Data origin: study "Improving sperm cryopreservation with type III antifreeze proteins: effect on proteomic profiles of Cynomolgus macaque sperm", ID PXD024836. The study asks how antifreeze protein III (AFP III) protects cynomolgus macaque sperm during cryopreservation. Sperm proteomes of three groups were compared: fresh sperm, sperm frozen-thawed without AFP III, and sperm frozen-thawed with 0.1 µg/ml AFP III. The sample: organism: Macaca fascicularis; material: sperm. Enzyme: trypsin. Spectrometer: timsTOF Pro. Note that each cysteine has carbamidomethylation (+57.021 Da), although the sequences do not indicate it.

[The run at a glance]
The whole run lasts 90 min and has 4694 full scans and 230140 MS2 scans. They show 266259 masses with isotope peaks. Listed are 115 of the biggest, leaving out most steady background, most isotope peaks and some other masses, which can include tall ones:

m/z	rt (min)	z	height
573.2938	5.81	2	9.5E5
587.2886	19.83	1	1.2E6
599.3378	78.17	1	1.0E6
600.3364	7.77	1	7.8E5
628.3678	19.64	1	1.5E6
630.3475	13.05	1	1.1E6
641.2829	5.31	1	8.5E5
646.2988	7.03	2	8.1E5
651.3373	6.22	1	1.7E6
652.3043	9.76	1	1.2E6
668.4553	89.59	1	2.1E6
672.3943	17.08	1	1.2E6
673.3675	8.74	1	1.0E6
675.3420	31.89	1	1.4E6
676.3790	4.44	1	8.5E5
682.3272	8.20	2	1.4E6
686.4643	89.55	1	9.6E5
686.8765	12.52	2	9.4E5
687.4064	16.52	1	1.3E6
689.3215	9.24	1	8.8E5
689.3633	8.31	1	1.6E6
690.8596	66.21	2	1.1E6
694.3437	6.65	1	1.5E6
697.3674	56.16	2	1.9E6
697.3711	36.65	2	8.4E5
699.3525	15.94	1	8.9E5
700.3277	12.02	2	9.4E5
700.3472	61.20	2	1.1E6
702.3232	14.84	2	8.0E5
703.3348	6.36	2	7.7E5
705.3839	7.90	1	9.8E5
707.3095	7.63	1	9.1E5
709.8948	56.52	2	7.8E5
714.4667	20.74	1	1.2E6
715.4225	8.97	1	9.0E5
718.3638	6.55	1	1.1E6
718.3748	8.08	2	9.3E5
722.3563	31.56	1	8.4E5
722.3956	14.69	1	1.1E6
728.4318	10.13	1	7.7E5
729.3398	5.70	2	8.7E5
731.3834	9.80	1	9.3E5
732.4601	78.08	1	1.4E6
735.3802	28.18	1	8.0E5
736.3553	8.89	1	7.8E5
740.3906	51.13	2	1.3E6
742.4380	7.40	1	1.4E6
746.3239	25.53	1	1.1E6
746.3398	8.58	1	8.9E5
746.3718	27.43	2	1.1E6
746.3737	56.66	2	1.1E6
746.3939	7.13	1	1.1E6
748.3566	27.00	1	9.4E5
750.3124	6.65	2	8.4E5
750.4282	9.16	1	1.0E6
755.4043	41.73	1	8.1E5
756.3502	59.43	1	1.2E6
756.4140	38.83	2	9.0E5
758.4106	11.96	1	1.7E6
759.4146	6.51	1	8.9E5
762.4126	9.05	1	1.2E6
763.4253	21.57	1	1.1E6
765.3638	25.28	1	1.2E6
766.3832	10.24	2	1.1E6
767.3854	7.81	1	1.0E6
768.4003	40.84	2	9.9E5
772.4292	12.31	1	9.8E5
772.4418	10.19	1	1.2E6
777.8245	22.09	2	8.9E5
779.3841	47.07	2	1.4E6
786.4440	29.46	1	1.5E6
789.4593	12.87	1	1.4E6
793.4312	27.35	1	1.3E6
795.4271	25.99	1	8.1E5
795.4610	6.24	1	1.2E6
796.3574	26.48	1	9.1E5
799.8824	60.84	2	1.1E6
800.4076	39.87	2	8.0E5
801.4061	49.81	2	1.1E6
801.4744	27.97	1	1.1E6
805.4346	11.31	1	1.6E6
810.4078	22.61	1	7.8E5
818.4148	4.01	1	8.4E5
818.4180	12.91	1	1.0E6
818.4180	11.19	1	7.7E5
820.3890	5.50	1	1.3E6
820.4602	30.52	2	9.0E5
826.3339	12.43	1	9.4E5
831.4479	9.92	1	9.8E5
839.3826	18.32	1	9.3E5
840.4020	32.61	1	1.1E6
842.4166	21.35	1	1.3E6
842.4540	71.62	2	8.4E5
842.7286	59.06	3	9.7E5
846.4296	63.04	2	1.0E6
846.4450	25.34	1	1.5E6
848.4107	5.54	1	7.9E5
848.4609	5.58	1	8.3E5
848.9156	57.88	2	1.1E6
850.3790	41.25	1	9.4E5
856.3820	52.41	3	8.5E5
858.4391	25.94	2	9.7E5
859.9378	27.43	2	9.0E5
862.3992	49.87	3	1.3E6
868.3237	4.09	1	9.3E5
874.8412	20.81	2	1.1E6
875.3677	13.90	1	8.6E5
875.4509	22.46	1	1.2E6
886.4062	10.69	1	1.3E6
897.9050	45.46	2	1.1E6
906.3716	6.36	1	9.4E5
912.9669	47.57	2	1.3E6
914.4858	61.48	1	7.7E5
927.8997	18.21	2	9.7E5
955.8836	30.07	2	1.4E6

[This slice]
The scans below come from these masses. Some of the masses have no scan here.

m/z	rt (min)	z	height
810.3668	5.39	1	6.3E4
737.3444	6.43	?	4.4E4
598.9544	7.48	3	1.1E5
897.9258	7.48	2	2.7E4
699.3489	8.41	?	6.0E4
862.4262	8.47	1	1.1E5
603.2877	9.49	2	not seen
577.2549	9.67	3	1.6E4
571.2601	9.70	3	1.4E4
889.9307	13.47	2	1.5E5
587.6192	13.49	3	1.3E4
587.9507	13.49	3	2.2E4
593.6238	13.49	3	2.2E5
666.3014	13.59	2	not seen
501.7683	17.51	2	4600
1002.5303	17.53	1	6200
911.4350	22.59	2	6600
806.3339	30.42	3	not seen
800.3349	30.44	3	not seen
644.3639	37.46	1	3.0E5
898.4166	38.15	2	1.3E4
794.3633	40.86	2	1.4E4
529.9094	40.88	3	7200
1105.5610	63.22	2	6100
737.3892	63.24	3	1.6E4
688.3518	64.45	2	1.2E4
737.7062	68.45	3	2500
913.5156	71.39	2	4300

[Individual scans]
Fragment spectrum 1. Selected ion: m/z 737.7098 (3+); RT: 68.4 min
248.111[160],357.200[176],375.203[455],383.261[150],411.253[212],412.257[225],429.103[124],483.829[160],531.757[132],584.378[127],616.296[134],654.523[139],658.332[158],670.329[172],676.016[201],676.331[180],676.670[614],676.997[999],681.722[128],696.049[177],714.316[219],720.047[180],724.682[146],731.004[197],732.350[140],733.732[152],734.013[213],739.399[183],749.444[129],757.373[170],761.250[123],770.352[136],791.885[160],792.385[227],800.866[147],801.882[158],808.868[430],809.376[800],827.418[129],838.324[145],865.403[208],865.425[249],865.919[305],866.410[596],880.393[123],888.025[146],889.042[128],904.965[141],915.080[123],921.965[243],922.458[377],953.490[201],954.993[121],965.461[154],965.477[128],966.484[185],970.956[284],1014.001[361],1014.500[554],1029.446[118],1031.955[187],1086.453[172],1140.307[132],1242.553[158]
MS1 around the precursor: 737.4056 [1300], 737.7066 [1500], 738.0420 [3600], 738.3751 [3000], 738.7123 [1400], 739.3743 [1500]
Shortlist:
1. AIPSIIGVNN[+0.9840]HECGFLLPMK, probability 50%
2. AIPSIIGVN[+0.9840]NHECGFLLPMK, probability 35%
Fragments explained for the first candidate:
y3	375.203
y10++	616.296
b14++	732.350
y14++	808.868
y14++ isotope	809.376
y15++	865.425
y15++ isotope	865.919
y16++	921.965
y16++ isotope	922.458
y8	965.477
y18++	1014.001
y18++ isotope	1014.500

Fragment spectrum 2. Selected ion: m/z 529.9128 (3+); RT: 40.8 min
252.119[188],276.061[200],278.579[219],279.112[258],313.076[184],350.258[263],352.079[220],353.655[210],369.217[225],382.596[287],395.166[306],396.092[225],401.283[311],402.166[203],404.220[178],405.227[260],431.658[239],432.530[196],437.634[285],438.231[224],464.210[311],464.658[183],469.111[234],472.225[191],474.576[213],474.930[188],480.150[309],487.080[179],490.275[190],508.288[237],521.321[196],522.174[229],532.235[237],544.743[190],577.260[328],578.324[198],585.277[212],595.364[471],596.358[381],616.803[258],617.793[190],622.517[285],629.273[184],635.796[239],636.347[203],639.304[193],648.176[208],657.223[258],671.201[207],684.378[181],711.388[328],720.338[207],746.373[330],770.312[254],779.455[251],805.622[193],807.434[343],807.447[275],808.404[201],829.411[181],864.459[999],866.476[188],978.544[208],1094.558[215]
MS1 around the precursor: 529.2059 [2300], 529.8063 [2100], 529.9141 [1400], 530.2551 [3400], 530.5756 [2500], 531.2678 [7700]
Shortlist:
1. MFGCDLGPDGHLLR, probability 90%
Peaks accounted for:
b2	279.112
y3	401.283
y7++	404.220
y4-NH3	521.321
y5-NH3	578.324
y5	595.364
y11-H2O++	617.793
y13-NH3++	720.338
y7	807.447
y8	864.459

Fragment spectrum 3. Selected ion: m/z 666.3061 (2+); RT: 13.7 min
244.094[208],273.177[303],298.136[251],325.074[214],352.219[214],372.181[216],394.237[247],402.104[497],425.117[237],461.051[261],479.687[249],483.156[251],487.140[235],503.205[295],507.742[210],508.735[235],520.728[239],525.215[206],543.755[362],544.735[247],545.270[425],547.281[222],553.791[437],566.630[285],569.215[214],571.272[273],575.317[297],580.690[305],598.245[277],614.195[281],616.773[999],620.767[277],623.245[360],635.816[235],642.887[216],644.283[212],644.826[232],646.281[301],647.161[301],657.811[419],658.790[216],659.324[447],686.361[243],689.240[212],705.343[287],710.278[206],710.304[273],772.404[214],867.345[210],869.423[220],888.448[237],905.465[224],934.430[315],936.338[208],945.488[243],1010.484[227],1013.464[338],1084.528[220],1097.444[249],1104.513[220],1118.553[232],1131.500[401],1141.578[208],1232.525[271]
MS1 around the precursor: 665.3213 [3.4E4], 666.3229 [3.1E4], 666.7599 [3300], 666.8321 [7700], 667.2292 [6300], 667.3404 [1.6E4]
Shortlist:
1. VTDEDLNNHFK, probability 99%
Peaks accounted for:
b3-H2O	298.136
y8++	508.735
y4	545.270
y10++	616.773
precursor-NH3++	657.811
y5	659.324
y6	772.404
y7-H2O	869.423
y9	1131.500
y10	1232.525

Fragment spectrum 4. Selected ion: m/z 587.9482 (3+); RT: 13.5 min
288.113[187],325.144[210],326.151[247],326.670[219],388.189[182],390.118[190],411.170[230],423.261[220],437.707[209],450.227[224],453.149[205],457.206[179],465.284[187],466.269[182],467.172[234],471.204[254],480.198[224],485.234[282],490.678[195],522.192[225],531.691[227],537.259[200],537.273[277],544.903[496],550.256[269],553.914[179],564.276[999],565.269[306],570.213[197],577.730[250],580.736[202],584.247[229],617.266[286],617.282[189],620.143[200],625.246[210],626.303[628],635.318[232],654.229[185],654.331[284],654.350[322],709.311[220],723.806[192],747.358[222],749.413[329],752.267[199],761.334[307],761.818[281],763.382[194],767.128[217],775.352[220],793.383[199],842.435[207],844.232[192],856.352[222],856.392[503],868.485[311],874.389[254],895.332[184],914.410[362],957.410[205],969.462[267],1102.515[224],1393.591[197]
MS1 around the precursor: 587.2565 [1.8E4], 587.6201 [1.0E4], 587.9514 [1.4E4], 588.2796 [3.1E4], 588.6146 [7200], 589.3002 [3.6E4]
Shortlist:
1. LKGETMDLQ[-17.0265]HGSSFTK, probability 40%
Peaks accounted for:
b7++	388.189
y8++	437.707
y9-H2O++	485.234
y15+++	550.256
y11++	617.282
y6	626.303
y13-NH3++	723.806
y7	763.382
b7	775.352
y8-H2O	856.392
y8	874.389
y9-H2O	969.462
y10	1102.515

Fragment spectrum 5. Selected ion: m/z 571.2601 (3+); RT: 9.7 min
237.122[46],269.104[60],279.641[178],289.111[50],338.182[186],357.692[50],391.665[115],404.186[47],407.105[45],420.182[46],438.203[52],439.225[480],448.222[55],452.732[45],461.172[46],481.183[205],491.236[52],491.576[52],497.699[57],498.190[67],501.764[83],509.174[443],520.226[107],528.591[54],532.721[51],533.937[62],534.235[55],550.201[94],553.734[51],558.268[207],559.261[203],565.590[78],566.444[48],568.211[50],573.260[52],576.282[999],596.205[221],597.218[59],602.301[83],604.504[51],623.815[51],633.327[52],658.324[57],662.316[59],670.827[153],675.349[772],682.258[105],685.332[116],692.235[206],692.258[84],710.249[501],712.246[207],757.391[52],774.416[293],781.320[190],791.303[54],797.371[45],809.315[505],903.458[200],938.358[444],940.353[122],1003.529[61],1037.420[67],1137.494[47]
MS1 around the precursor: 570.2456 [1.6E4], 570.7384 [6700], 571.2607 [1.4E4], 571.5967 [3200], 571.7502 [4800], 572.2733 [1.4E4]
Shortlist:
1. [-18.0106]-EEMHSNVEVVHTYR, probability 75%
Peaks accounted for:
int(MH)	269.104
y4-H2O++	279.641
y2	338.182
int(HSNV)	438.203
y3	439.225
b8-NH3++	461.172
a4	481.183
y12+++	491.236
y8++	501.764
b4	509.174
y4-H2O	558.268
y4-NH3	559.261
precursor-NH3+++	565.590
a5	568.211
y4	576.282
b5	596.205
y10++	602.301
y5-NH3	658.324
y11-NH3++	662.316
y11++	670.827
y5	675.349
a6	682.258
b6-H2O	692.235
b6	710.249
y6-NH3	757.391
y6	774.416
a7	781.320
b7-H2O	791.303
b7	809.315
y7	903.458
b8	938.358
b9	1037.420

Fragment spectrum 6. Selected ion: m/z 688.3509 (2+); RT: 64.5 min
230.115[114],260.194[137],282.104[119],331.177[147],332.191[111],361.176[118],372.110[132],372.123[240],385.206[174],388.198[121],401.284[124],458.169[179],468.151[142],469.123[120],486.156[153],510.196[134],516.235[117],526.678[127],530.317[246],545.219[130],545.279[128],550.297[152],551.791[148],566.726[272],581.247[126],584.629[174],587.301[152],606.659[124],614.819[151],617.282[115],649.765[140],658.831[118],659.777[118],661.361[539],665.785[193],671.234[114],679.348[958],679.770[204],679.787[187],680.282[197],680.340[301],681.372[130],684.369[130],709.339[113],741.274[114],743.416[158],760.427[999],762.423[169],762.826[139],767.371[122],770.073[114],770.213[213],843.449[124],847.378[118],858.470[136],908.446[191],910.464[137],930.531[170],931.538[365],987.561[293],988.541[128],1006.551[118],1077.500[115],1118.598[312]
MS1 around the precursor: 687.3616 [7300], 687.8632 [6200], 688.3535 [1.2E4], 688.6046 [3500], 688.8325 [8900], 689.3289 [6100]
Shortlist:
1. QEMGGIVMELIR, probability 99%
Peaks accounted for:
a2	230.115
b3-NH3	372.123
y3	401.284
b5-NH3	486.156
y4	530.317
y5	661.361
precursor-H2O++	679.348
y6-NH3	743.416
y6	760.427
y8	930.531
y9	987.561
y10	1118.598

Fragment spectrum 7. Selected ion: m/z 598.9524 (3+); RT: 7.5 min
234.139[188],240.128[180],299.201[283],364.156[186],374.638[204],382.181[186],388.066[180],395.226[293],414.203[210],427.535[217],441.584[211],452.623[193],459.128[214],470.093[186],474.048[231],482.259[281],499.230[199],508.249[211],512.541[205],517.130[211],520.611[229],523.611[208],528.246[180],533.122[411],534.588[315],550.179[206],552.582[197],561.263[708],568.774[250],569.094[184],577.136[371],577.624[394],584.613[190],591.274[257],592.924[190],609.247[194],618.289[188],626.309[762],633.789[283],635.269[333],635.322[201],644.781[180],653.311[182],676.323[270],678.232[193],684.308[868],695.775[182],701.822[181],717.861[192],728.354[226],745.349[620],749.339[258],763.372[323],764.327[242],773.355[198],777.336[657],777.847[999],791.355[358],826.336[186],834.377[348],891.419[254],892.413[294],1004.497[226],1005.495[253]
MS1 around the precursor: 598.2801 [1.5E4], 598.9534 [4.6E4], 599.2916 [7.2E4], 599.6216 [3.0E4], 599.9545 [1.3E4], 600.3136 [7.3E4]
Shortlist:
1. LKGETM[+15.9949]DLQHGSSFTK, probability 99%
Peaks accounted for:
b3	299.201
y7++	382.181
y3	395.226
y4	482.259
b9-NH3++	508.249
y15+++	561.263
precursor-CH4SO+++	577.624
y6	626.309
y11++	633.789
b6	676.323
y12++	684.308
y7-H2O	745.349
y7	763.372
b7-H2O	773.355
y14++	777.336
b7	791.355
y8	891.419
y9	1004.497
y9 isotope	1005.495

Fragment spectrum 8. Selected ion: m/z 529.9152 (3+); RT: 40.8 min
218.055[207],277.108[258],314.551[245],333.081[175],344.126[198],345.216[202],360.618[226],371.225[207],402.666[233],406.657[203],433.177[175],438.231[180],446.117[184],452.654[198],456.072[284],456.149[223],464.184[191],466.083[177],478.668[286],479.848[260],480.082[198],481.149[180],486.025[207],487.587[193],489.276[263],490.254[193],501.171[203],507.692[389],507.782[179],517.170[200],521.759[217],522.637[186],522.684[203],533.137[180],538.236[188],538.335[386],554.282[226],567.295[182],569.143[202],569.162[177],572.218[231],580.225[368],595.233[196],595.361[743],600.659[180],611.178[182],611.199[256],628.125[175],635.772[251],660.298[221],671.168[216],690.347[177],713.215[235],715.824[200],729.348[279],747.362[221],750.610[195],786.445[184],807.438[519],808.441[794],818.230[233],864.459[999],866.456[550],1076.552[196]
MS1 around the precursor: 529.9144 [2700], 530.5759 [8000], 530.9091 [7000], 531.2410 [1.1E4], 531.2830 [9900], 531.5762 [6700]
The same precursor as scan 2 and at about the same time. The peaks in common include scan 2's y5, y7 and y8.
Shortlist:
1. MFGCDLGPDGHLLR, probability 90%
Peaks accounted for:
y9++	489.276
y4	538.335
y5	595.361
y7	807.438
y8	864.459

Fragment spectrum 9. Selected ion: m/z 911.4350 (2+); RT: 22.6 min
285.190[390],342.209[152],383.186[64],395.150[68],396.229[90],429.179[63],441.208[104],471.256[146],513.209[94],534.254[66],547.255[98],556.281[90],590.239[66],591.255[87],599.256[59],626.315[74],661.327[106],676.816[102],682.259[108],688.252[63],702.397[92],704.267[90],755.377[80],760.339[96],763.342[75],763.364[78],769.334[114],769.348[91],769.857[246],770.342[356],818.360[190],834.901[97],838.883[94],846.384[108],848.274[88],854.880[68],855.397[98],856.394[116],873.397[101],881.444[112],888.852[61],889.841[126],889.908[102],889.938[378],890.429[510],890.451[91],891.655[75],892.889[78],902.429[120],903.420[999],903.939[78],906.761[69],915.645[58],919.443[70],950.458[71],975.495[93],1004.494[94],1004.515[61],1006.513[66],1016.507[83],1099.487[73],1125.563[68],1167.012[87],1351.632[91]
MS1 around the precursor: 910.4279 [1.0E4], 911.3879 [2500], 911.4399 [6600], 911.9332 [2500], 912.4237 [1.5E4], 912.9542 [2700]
Shortlist:
1. LK[+43.0058]GETMDLQHGSSFTK, probability 35%
Peaks accounted for:
b2	285.190
b3	342.209
b4	471.256
y6	626.315
y14-H2O++	760.339
y7	763.364
y14++	769.348
b7	818.360
y15-NH3++	846.384
precursor-H2O++	902.429
y9	1004.515
y12	1351.632

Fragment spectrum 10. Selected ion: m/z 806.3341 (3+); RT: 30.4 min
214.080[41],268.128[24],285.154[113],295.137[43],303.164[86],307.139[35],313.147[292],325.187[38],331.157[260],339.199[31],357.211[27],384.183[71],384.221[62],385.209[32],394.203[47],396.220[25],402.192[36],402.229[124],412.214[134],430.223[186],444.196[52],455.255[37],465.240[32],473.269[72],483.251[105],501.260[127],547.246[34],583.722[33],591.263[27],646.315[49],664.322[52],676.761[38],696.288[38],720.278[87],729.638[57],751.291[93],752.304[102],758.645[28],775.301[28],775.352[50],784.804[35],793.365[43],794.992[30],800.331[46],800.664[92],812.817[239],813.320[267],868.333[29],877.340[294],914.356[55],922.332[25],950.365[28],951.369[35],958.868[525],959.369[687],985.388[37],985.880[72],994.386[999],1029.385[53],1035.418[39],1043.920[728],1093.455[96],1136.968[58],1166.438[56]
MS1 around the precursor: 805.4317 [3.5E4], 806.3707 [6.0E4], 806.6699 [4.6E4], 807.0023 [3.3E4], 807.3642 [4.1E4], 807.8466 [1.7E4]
Shortlist:
1. GSSVVAYEGQSWHDYCFHCK, probability 99%
Peaks accounted for:
b3-H2O	214.080
a4	303.164
y2	307.139
b4-H2O	313.147
b4	331.157
int(SVVA)	357.211
a5	402.229
b5-H2O	412.214
b5	430.223
y3	444.196
a6	473.269
b6-H2O	483.251
b6	501.260
y8++	583.722
y4	591.263
b7-H2O	646.315
b7	664.322
y9++	676.761
y10++	720.278
y5	751.291
y11-H2O++	775.301
b8-H2O	775.352
b8	793.365
precursor-H2O+++	800.331
precursor-NH3+++	800.664
y12++	812.817
y12++ isotope	813.320
y13-H2O++	868.333
y13++	877.340
y6	914.356
y14-NH3++	950.365
y14++	958.868
y14++ isotope	959.369
y15-H2O++	985.388
y15-NH3++	985.880
y15++	994.386
y7	1029.385
y16-NH3++	1035.418
y16++	1043.920
y17++	1093.455
y18++	1136.968
y8	1166.438

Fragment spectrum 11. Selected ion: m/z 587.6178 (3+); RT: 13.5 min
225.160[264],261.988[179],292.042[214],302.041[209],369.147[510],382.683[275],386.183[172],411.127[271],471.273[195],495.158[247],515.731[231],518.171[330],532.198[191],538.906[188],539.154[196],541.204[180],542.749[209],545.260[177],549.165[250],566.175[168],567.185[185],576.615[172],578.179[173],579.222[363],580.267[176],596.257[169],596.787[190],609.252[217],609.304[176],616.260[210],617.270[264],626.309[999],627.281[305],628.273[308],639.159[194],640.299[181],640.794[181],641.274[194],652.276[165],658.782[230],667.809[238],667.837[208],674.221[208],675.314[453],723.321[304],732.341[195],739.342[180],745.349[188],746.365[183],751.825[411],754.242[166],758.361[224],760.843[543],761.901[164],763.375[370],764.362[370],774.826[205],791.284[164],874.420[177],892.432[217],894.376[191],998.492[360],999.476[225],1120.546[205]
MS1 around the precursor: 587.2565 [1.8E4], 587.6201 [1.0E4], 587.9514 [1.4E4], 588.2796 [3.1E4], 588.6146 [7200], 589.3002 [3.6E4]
Shortlist: unidentified

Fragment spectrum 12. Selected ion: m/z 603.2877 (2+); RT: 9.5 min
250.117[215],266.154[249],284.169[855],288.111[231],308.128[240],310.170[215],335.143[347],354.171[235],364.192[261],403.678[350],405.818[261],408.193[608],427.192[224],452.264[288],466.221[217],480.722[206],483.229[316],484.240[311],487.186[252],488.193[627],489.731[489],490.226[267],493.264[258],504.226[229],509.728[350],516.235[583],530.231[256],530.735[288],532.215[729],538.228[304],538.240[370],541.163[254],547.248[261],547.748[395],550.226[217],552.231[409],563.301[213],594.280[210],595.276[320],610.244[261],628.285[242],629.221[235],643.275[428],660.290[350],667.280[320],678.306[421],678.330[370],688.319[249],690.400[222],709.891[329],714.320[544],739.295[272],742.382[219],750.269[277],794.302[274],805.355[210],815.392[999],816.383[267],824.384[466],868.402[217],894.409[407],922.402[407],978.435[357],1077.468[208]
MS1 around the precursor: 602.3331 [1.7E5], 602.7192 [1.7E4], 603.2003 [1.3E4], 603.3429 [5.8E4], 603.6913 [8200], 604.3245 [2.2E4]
Shortlist:
1. LNYHDAHAHK, probability 99%
Peaks accounted for:
y2	284.169
y7++	408.193
y8-H2O++	480.722
int(YHDA)	487.186
y8++	489.731
b9++	530.231
b9++ isotope	530.735
y9-NH3++	538.240
y5	563.301
precursor-H2O++	594.280
b5	643.275
y6	678.330
b6	714.320
y7	815.392
a8	894.409
b8	922.402
y8	978.435

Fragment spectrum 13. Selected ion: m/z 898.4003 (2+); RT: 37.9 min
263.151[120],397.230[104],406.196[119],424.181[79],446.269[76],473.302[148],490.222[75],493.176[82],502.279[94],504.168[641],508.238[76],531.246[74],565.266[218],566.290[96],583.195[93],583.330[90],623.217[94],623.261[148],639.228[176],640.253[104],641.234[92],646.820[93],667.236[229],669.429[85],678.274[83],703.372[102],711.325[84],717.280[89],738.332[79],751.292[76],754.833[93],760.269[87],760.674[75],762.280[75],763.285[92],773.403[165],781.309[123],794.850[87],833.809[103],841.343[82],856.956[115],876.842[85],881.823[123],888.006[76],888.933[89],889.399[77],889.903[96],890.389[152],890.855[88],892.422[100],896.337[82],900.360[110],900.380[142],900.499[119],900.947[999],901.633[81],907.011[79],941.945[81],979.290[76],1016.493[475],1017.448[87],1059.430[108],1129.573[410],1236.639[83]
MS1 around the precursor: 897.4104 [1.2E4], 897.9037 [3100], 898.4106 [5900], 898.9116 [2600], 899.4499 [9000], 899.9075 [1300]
Shortlist:
1. MENEYLDQANDVINK, probability 90%
Peaks accounted for:
int(EYL)	406.196
y4	473.302
b4	504.168
y11++	646.820
b5	667.236
b6-NH3	763.285
y7	773.403
precursor-H2O++	889.399
precursor-NH3++	889.903
y9	1016.493
y10	1129.573

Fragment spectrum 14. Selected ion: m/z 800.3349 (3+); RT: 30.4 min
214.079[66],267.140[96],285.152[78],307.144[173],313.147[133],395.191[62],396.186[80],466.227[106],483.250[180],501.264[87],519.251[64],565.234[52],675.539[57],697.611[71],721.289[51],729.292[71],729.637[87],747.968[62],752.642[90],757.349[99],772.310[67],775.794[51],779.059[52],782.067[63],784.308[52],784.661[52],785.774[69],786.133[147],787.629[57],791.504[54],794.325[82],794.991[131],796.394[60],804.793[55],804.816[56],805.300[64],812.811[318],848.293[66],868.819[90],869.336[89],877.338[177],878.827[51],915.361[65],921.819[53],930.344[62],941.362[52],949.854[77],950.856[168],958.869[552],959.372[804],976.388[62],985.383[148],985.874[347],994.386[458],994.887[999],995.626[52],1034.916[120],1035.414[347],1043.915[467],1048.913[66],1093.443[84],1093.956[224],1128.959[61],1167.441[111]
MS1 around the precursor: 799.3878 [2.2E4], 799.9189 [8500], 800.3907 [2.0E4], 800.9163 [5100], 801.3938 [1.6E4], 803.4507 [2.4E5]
Shortlist:
1. GS[-18.0106]SVVAYEGQSWHDYCFHCK, probability 20%
2. GSS[-18.0106]VVAYEGQSWHDYCFHCK, probability 20%
Fragments explained for the first candidate:
b3	214.079
a4	285.152
y2	307.144
b4	313.147
b6	483.250
b8-H2O	757.349
y11-NH3++	775.794
y11++	784.308
precursor-H2O+++	794.325
y12++	812.811
y13-NH3++	868.819
y13++	877.338
y14-H2O++	949.854
y14++	958.869
y14++ isotope	959.372
y15-H2O++	985.383
y15-NH3++	985.874
y15++	994.386
y15++ isotope	994.887
y16-H2O++	1034.916
y16-NH3++	1035.414
y16++	1043.915
y17++	1093.443

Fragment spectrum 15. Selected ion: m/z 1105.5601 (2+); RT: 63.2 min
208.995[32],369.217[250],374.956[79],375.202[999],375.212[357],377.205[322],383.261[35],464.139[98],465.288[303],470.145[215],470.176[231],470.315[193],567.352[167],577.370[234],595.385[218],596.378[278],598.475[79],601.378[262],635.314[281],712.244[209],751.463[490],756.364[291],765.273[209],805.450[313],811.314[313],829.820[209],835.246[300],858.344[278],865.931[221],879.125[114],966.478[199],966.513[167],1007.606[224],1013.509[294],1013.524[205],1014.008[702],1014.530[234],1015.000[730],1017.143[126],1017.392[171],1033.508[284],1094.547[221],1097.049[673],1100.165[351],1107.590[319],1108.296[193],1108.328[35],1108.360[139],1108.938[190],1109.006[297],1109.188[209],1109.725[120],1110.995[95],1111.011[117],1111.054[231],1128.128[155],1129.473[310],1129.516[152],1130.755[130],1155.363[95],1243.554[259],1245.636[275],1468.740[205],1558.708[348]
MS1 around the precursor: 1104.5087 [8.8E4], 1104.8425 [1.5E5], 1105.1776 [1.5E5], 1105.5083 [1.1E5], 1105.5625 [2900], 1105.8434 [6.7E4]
Shortlist:
1. AIPSIIGVNNHECGFLLPMK, probability 90%
Peaks accounted for:
b4	369.217
y3	375.202
int(IIGV)	383.261
b6-H2O	577.370
b6	595.385
y5	601.378
b8	751.463
y7	805.450
y18++	1013.509
y18++ isotope	1014.008
y9	1094.547
precursor-NH3++	1097.049
b12	1245.636
y13	1558.708

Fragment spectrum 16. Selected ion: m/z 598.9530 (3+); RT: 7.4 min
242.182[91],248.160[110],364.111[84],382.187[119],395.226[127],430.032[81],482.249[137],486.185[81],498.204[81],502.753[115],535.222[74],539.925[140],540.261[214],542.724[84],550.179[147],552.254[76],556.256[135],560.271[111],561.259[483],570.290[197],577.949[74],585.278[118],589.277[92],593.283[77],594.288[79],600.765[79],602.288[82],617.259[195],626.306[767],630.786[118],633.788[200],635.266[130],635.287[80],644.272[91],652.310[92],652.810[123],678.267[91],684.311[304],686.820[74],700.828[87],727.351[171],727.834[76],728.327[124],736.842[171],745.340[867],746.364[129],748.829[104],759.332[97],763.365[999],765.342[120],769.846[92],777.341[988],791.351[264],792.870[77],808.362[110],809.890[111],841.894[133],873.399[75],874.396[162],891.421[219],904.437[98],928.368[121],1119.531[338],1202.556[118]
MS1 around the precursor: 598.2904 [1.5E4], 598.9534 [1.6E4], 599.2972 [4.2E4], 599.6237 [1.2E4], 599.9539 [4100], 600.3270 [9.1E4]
The same precursor as scan 7 and at about the same time. Shared peaks include that scan's y6, y7, y7++, y8, y11++, y12++, y14++ and y15+++.
Shortlist:
1. LKGETM[+15.9949]DLQHGSSFTK, probability 99%
Peaks accounted for:
b2	242.182
y2	248.160
int(TM[+15.9949]D)	364.111
y7++	382.187
y3	395.226
y4	482.249
y9++	502.753
y5-NH3	552.254
y10++	560.271
y15+++	561.259
b10++	585.278
precursor-NH3+++	593.283
y6	626.306
y11++	633.788
y12-CH4SO++	652.310
y12-CH4SO++ isotope	652.810
y12++	684.311
b13++	700.828
b7-CH4SO	727.351
y14-CH4SO++	745.340
y13++	748.829
y7	763.365
b14-H2O++	765.342
y14++	777.341
b7	791.351
y8-H2O	873.399
y8-NH3	874.396
y8	891.421
b8	904.437
y10	1119.531

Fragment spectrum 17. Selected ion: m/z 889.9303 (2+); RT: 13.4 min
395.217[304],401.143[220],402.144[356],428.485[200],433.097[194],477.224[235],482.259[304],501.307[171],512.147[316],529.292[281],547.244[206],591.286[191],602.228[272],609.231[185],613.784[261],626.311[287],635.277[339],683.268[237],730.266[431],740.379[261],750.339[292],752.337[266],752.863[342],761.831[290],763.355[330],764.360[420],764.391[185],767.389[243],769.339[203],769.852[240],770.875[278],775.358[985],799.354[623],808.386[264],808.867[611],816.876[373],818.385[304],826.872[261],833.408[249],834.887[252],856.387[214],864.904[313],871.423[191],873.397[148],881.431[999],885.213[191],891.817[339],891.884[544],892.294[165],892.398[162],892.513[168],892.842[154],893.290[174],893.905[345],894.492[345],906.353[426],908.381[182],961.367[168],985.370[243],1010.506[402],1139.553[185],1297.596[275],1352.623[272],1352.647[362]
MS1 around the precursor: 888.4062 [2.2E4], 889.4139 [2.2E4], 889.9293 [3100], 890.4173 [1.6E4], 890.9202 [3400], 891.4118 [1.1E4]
Relative to scan 7, the neutral mass is about 15.99 Da lighter. The peaks in common include that scan's y4, y6 and y7. Shifted by that mass, divided by the ion's charge: scan 7's b7 to 775.358, y14++ to 769.339.
Shortlist:
1. LKGETMDLQHGSSFTK, probability 90%
Peaks accounted for:
y4	482.259
b5	529.292
y6	626.311
y7	763.355
y14++	769.339
b7	775.358
b15-NH3++	808.386
b15++	816.876
y15++	833.408
b8-NH3	871.423
y8-H2O	873.397
precursor-NH3++	881.431
b12	1297.596

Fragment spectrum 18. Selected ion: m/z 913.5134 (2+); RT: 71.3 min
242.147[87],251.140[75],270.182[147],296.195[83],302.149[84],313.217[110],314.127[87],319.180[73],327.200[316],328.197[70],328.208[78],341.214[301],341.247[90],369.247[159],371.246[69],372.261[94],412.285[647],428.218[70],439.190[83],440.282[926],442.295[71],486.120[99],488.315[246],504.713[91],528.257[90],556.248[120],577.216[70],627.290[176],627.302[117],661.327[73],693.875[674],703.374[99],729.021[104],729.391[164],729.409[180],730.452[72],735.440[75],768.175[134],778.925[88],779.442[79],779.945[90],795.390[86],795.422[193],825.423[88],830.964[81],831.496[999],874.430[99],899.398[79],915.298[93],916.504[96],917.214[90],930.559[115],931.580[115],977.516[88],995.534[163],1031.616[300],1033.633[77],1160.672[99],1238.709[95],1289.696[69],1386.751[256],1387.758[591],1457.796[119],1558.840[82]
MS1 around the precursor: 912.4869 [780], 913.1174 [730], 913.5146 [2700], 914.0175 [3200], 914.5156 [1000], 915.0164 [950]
Shortlist:
1. IGVVAPEETVPFVVTLR, probability 99%
Peaks accounted for:
b3	270.182
int(GVVA)	327.200
b4	369.247
y3-H2O	371.246
a5	412.285
b5	440.282
y4	488.315
y12++	693.875
y13++	729.409
y14++	778.925
b8	795.422
y7	831.496
y8	930.559
b10-H2O	977.516
b10	995.534
y9	1031.616
y10	1160.672
y11	1289.696
y12	1386.751
y13	1457.796

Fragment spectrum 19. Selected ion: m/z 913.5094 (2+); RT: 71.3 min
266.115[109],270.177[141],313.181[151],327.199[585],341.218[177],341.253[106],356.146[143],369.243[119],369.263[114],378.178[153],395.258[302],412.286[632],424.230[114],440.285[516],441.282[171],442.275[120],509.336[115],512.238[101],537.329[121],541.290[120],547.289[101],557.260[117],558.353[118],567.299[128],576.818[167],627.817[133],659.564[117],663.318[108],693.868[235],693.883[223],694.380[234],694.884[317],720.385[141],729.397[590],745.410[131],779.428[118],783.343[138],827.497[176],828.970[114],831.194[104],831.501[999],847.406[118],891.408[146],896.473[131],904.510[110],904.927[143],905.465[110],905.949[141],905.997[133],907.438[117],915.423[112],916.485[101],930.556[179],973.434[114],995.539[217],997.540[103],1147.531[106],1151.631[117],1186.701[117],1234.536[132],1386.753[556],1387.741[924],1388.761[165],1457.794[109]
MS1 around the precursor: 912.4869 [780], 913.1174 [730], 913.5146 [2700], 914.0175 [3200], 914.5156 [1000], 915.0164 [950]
The same precursor as scan 18 and at about the same time. Shared peaks include scan 18's b5, b10, y7, y8, y12, y12++, y13 and y13++.
Shortlist:
1. IGVVAPEETVPFVVTLR, probability 65%
Peaks accounted for:
b3	270.177
int(GVVA)	327.199
a4	341.253
b4	369.243
a5	412.286
b5	440.285
b6	537.329
y12++	693.883
y12++ isotope	694.380
y12++ 2nd isotope	694.884
y13-H2O++	720.385
y13++	729.397
y7	831.501
b9	896.473
precursor-H2O++	904.510
y8	930.556
b10	995.539
y12	1386.753
y13	1457.794

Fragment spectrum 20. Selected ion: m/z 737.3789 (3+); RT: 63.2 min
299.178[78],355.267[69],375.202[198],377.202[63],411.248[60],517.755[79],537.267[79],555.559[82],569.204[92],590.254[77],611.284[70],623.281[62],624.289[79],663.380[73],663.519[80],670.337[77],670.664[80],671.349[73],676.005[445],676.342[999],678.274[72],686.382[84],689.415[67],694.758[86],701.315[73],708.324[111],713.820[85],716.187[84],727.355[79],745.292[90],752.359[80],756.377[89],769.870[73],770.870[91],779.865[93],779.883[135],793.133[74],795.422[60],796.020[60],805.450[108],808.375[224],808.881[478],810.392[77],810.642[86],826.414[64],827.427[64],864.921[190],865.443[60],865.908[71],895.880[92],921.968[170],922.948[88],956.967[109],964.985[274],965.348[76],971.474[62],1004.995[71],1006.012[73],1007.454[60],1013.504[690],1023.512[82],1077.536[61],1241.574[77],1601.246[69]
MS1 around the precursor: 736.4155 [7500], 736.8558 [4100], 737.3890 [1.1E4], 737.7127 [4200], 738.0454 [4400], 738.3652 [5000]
Same neutral mass as scan 15, at another charge and at about the same time. The peaks in common include that scan's y3, y7 and y18++.
Shortlist:
1. AIPSIIGVNNHECGFLLPMK, probability 90%
Peaks accounted for:
y3	375.202
y18+++	676.005
y18+++ isotope	676.342
y13-H2O++	770.870
y13++	779.883
y7	805.450
y14++	808.375
y15++	864.921
y17++	964.985
y18-NH3++	1004.995
y18++	1013.504
b19-H2O++	1023.512

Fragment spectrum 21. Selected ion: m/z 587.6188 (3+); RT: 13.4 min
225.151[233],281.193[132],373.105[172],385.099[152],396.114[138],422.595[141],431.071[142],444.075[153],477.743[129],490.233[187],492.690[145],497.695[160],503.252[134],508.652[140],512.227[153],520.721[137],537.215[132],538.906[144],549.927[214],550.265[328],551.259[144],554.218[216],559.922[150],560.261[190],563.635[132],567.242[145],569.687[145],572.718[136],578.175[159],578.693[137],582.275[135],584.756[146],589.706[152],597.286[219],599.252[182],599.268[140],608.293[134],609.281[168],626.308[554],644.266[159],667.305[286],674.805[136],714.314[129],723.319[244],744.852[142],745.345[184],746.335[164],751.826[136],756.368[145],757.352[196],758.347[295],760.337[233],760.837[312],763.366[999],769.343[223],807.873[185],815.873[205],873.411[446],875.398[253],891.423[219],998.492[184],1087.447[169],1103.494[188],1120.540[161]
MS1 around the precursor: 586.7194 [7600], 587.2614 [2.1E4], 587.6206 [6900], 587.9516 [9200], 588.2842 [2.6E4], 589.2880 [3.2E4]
Shortlist:
1. LKGET[-18.0106]MDLQHGSSFTK, probability 45%
2. LKGETMD[-18.0106]LQHGSSFTK, probability 40%
Fragments explained for the first candidate:
b3-H2O	281.193
y15+++	549.927
y15+++ isotope	550.265
y10-H2O++	551.259
y6-H2O	608.293
y6-NH3	609.281
y6	626.308
y12++	667.305
y13-NH3++	723.319
y7-NH3	746.335
y14-NH3++	751.826
b7	757.352
y14++	760.337
y14++ isotope	760.837
y7	763.366
b15++	807.873
y15-NH3++	815.873
y8-H2O	873.411
y8	891.423
b9	998.492

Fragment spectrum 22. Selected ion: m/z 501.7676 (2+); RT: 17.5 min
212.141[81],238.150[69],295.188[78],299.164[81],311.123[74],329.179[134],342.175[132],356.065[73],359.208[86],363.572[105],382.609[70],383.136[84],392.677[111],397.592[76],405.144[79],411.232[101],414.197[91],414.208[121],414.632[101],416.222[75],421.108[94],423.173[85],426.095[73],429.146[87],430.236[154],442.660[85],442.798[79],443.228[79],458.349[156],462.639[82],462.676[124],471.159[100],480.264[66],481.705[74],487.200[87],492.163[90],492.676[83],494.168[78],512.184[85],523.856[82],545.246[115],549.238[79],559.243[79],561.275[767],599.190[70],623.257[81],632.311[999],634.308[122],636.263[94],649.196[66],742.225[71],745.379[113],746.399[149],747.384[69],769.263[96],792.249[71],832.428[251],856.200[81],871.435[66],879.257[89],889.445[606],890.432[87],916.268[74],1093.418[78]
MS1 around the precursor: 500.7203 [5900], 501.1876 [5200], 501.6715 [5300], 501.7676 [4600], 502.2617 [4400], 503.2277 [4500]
Shortlist:
1. LGSIAMAPSR, probability 99%
Peaks accounted for:
int(GSIA)	329.179
y3-NH3	342.175
y4	430.236
y5	561.275
y6	632.311
y8	832.428
y9-H2O	871.435
y9	889.445

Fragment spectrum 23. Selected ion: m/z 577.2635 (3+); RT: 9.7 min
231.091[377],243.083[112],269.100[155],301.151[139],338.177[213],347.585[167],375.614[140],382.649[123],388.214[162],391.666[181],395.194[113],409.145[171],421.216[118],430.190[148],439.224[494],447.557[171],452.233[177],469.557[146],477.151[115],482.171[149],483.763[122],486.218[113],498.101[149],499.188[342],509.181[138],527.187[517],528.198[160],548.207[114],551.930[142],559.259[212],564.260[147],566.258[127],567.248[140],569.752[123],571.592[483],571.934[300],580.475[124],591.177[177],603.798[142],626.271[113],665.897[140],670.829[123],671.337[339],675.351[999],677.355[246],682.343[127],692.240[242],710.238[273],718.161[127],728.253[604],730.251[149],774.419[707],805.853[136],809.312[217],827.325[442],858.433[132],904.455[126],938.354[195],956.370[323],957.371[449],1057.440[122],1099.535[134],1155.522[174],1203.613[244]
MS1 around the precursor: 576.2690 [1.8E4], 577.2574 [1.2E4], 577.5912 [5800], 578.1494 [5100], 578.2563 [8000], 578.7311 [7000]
Shortlist:
1. EEMHSNVEVVHTYR, probability 99%
Peaks accounted for:
a2	231.091
y2	338.177
y3-H2O	421.216
int(SNVE)	430.190
y3	439.224
y11+++	447.557
y7++	452.233
a4	499.188
b4-H2O	509.181
b4	527.187
y4-NH3	559.259
precursor-NH3+++	571.592
y11++	670.829
y5	675.351
b6	728.253
y6	774.419
b7-H2O	809.312
b7	827.325
b8-H2O	938.354
b8	956.370
y9-NH3	1099.535
y10	1203.613

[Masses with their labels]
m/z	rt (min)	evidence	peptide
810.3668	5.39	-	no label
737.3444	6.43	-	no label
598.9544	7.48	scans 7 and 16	LKGETM[+15.9949]DLQHGSSFTK
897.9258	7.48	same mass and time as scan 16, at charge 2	LKGETM[+15.9949]DLQHGSSFTK
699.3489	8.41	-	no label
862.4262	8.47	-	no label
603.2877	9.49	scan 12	LNYHDAHAHK
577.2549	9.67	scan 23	EEMHSNVEVVHTYR
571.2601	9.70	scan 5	[-18.0106]-EEMHSNVEVVHTYR (uncertain)
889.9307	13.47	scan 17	LKGETMDLQHGSSFTK
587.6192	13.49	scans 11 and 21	LKGET[-18.0106]MDLQHGSSFTK (site uncertain)
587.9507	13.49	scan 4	LKGETMDLQ[-17.0265]HGSSFTK (only a guess)
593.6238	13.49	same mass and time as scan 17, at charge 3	LKGETMDLQHGSSFTK
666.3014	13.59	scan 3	VTDEDLNNHFK
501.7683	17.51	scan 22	LGSIAMAPSR
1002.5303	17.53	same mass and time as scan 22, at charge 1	LGSIAMAPSR
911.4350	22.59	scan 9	LK[+43.0058]GETMDLQHGSSFTK (only a guess)
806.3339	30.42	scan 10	GSSVVAYEGQSWHDYCFHCK
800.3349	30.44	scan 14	GS[-18.0106]SVVAYEGQSWHDYCFHCK (only a guess)
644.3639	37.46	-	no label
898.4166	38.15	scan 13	MENEYLDQANDVINK
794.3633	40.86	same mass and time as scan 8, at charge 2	MFGCDLGPDGHLLR
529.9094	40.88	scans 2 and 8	MFGCDLGPDGHLLR
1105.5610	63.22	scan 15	AIPSIIGVNNHECGFLLPMK
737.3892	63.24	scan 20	AIPSIIGVNNHECGFLLPMK
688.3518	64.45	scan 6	QEMGGIVMELIR
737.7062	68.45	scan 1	AIPSIIGVNN[+0.9840]HECGFLLPMK (site uncertain)
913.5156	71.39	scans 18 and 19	IGVVAPEETVPFVVTLR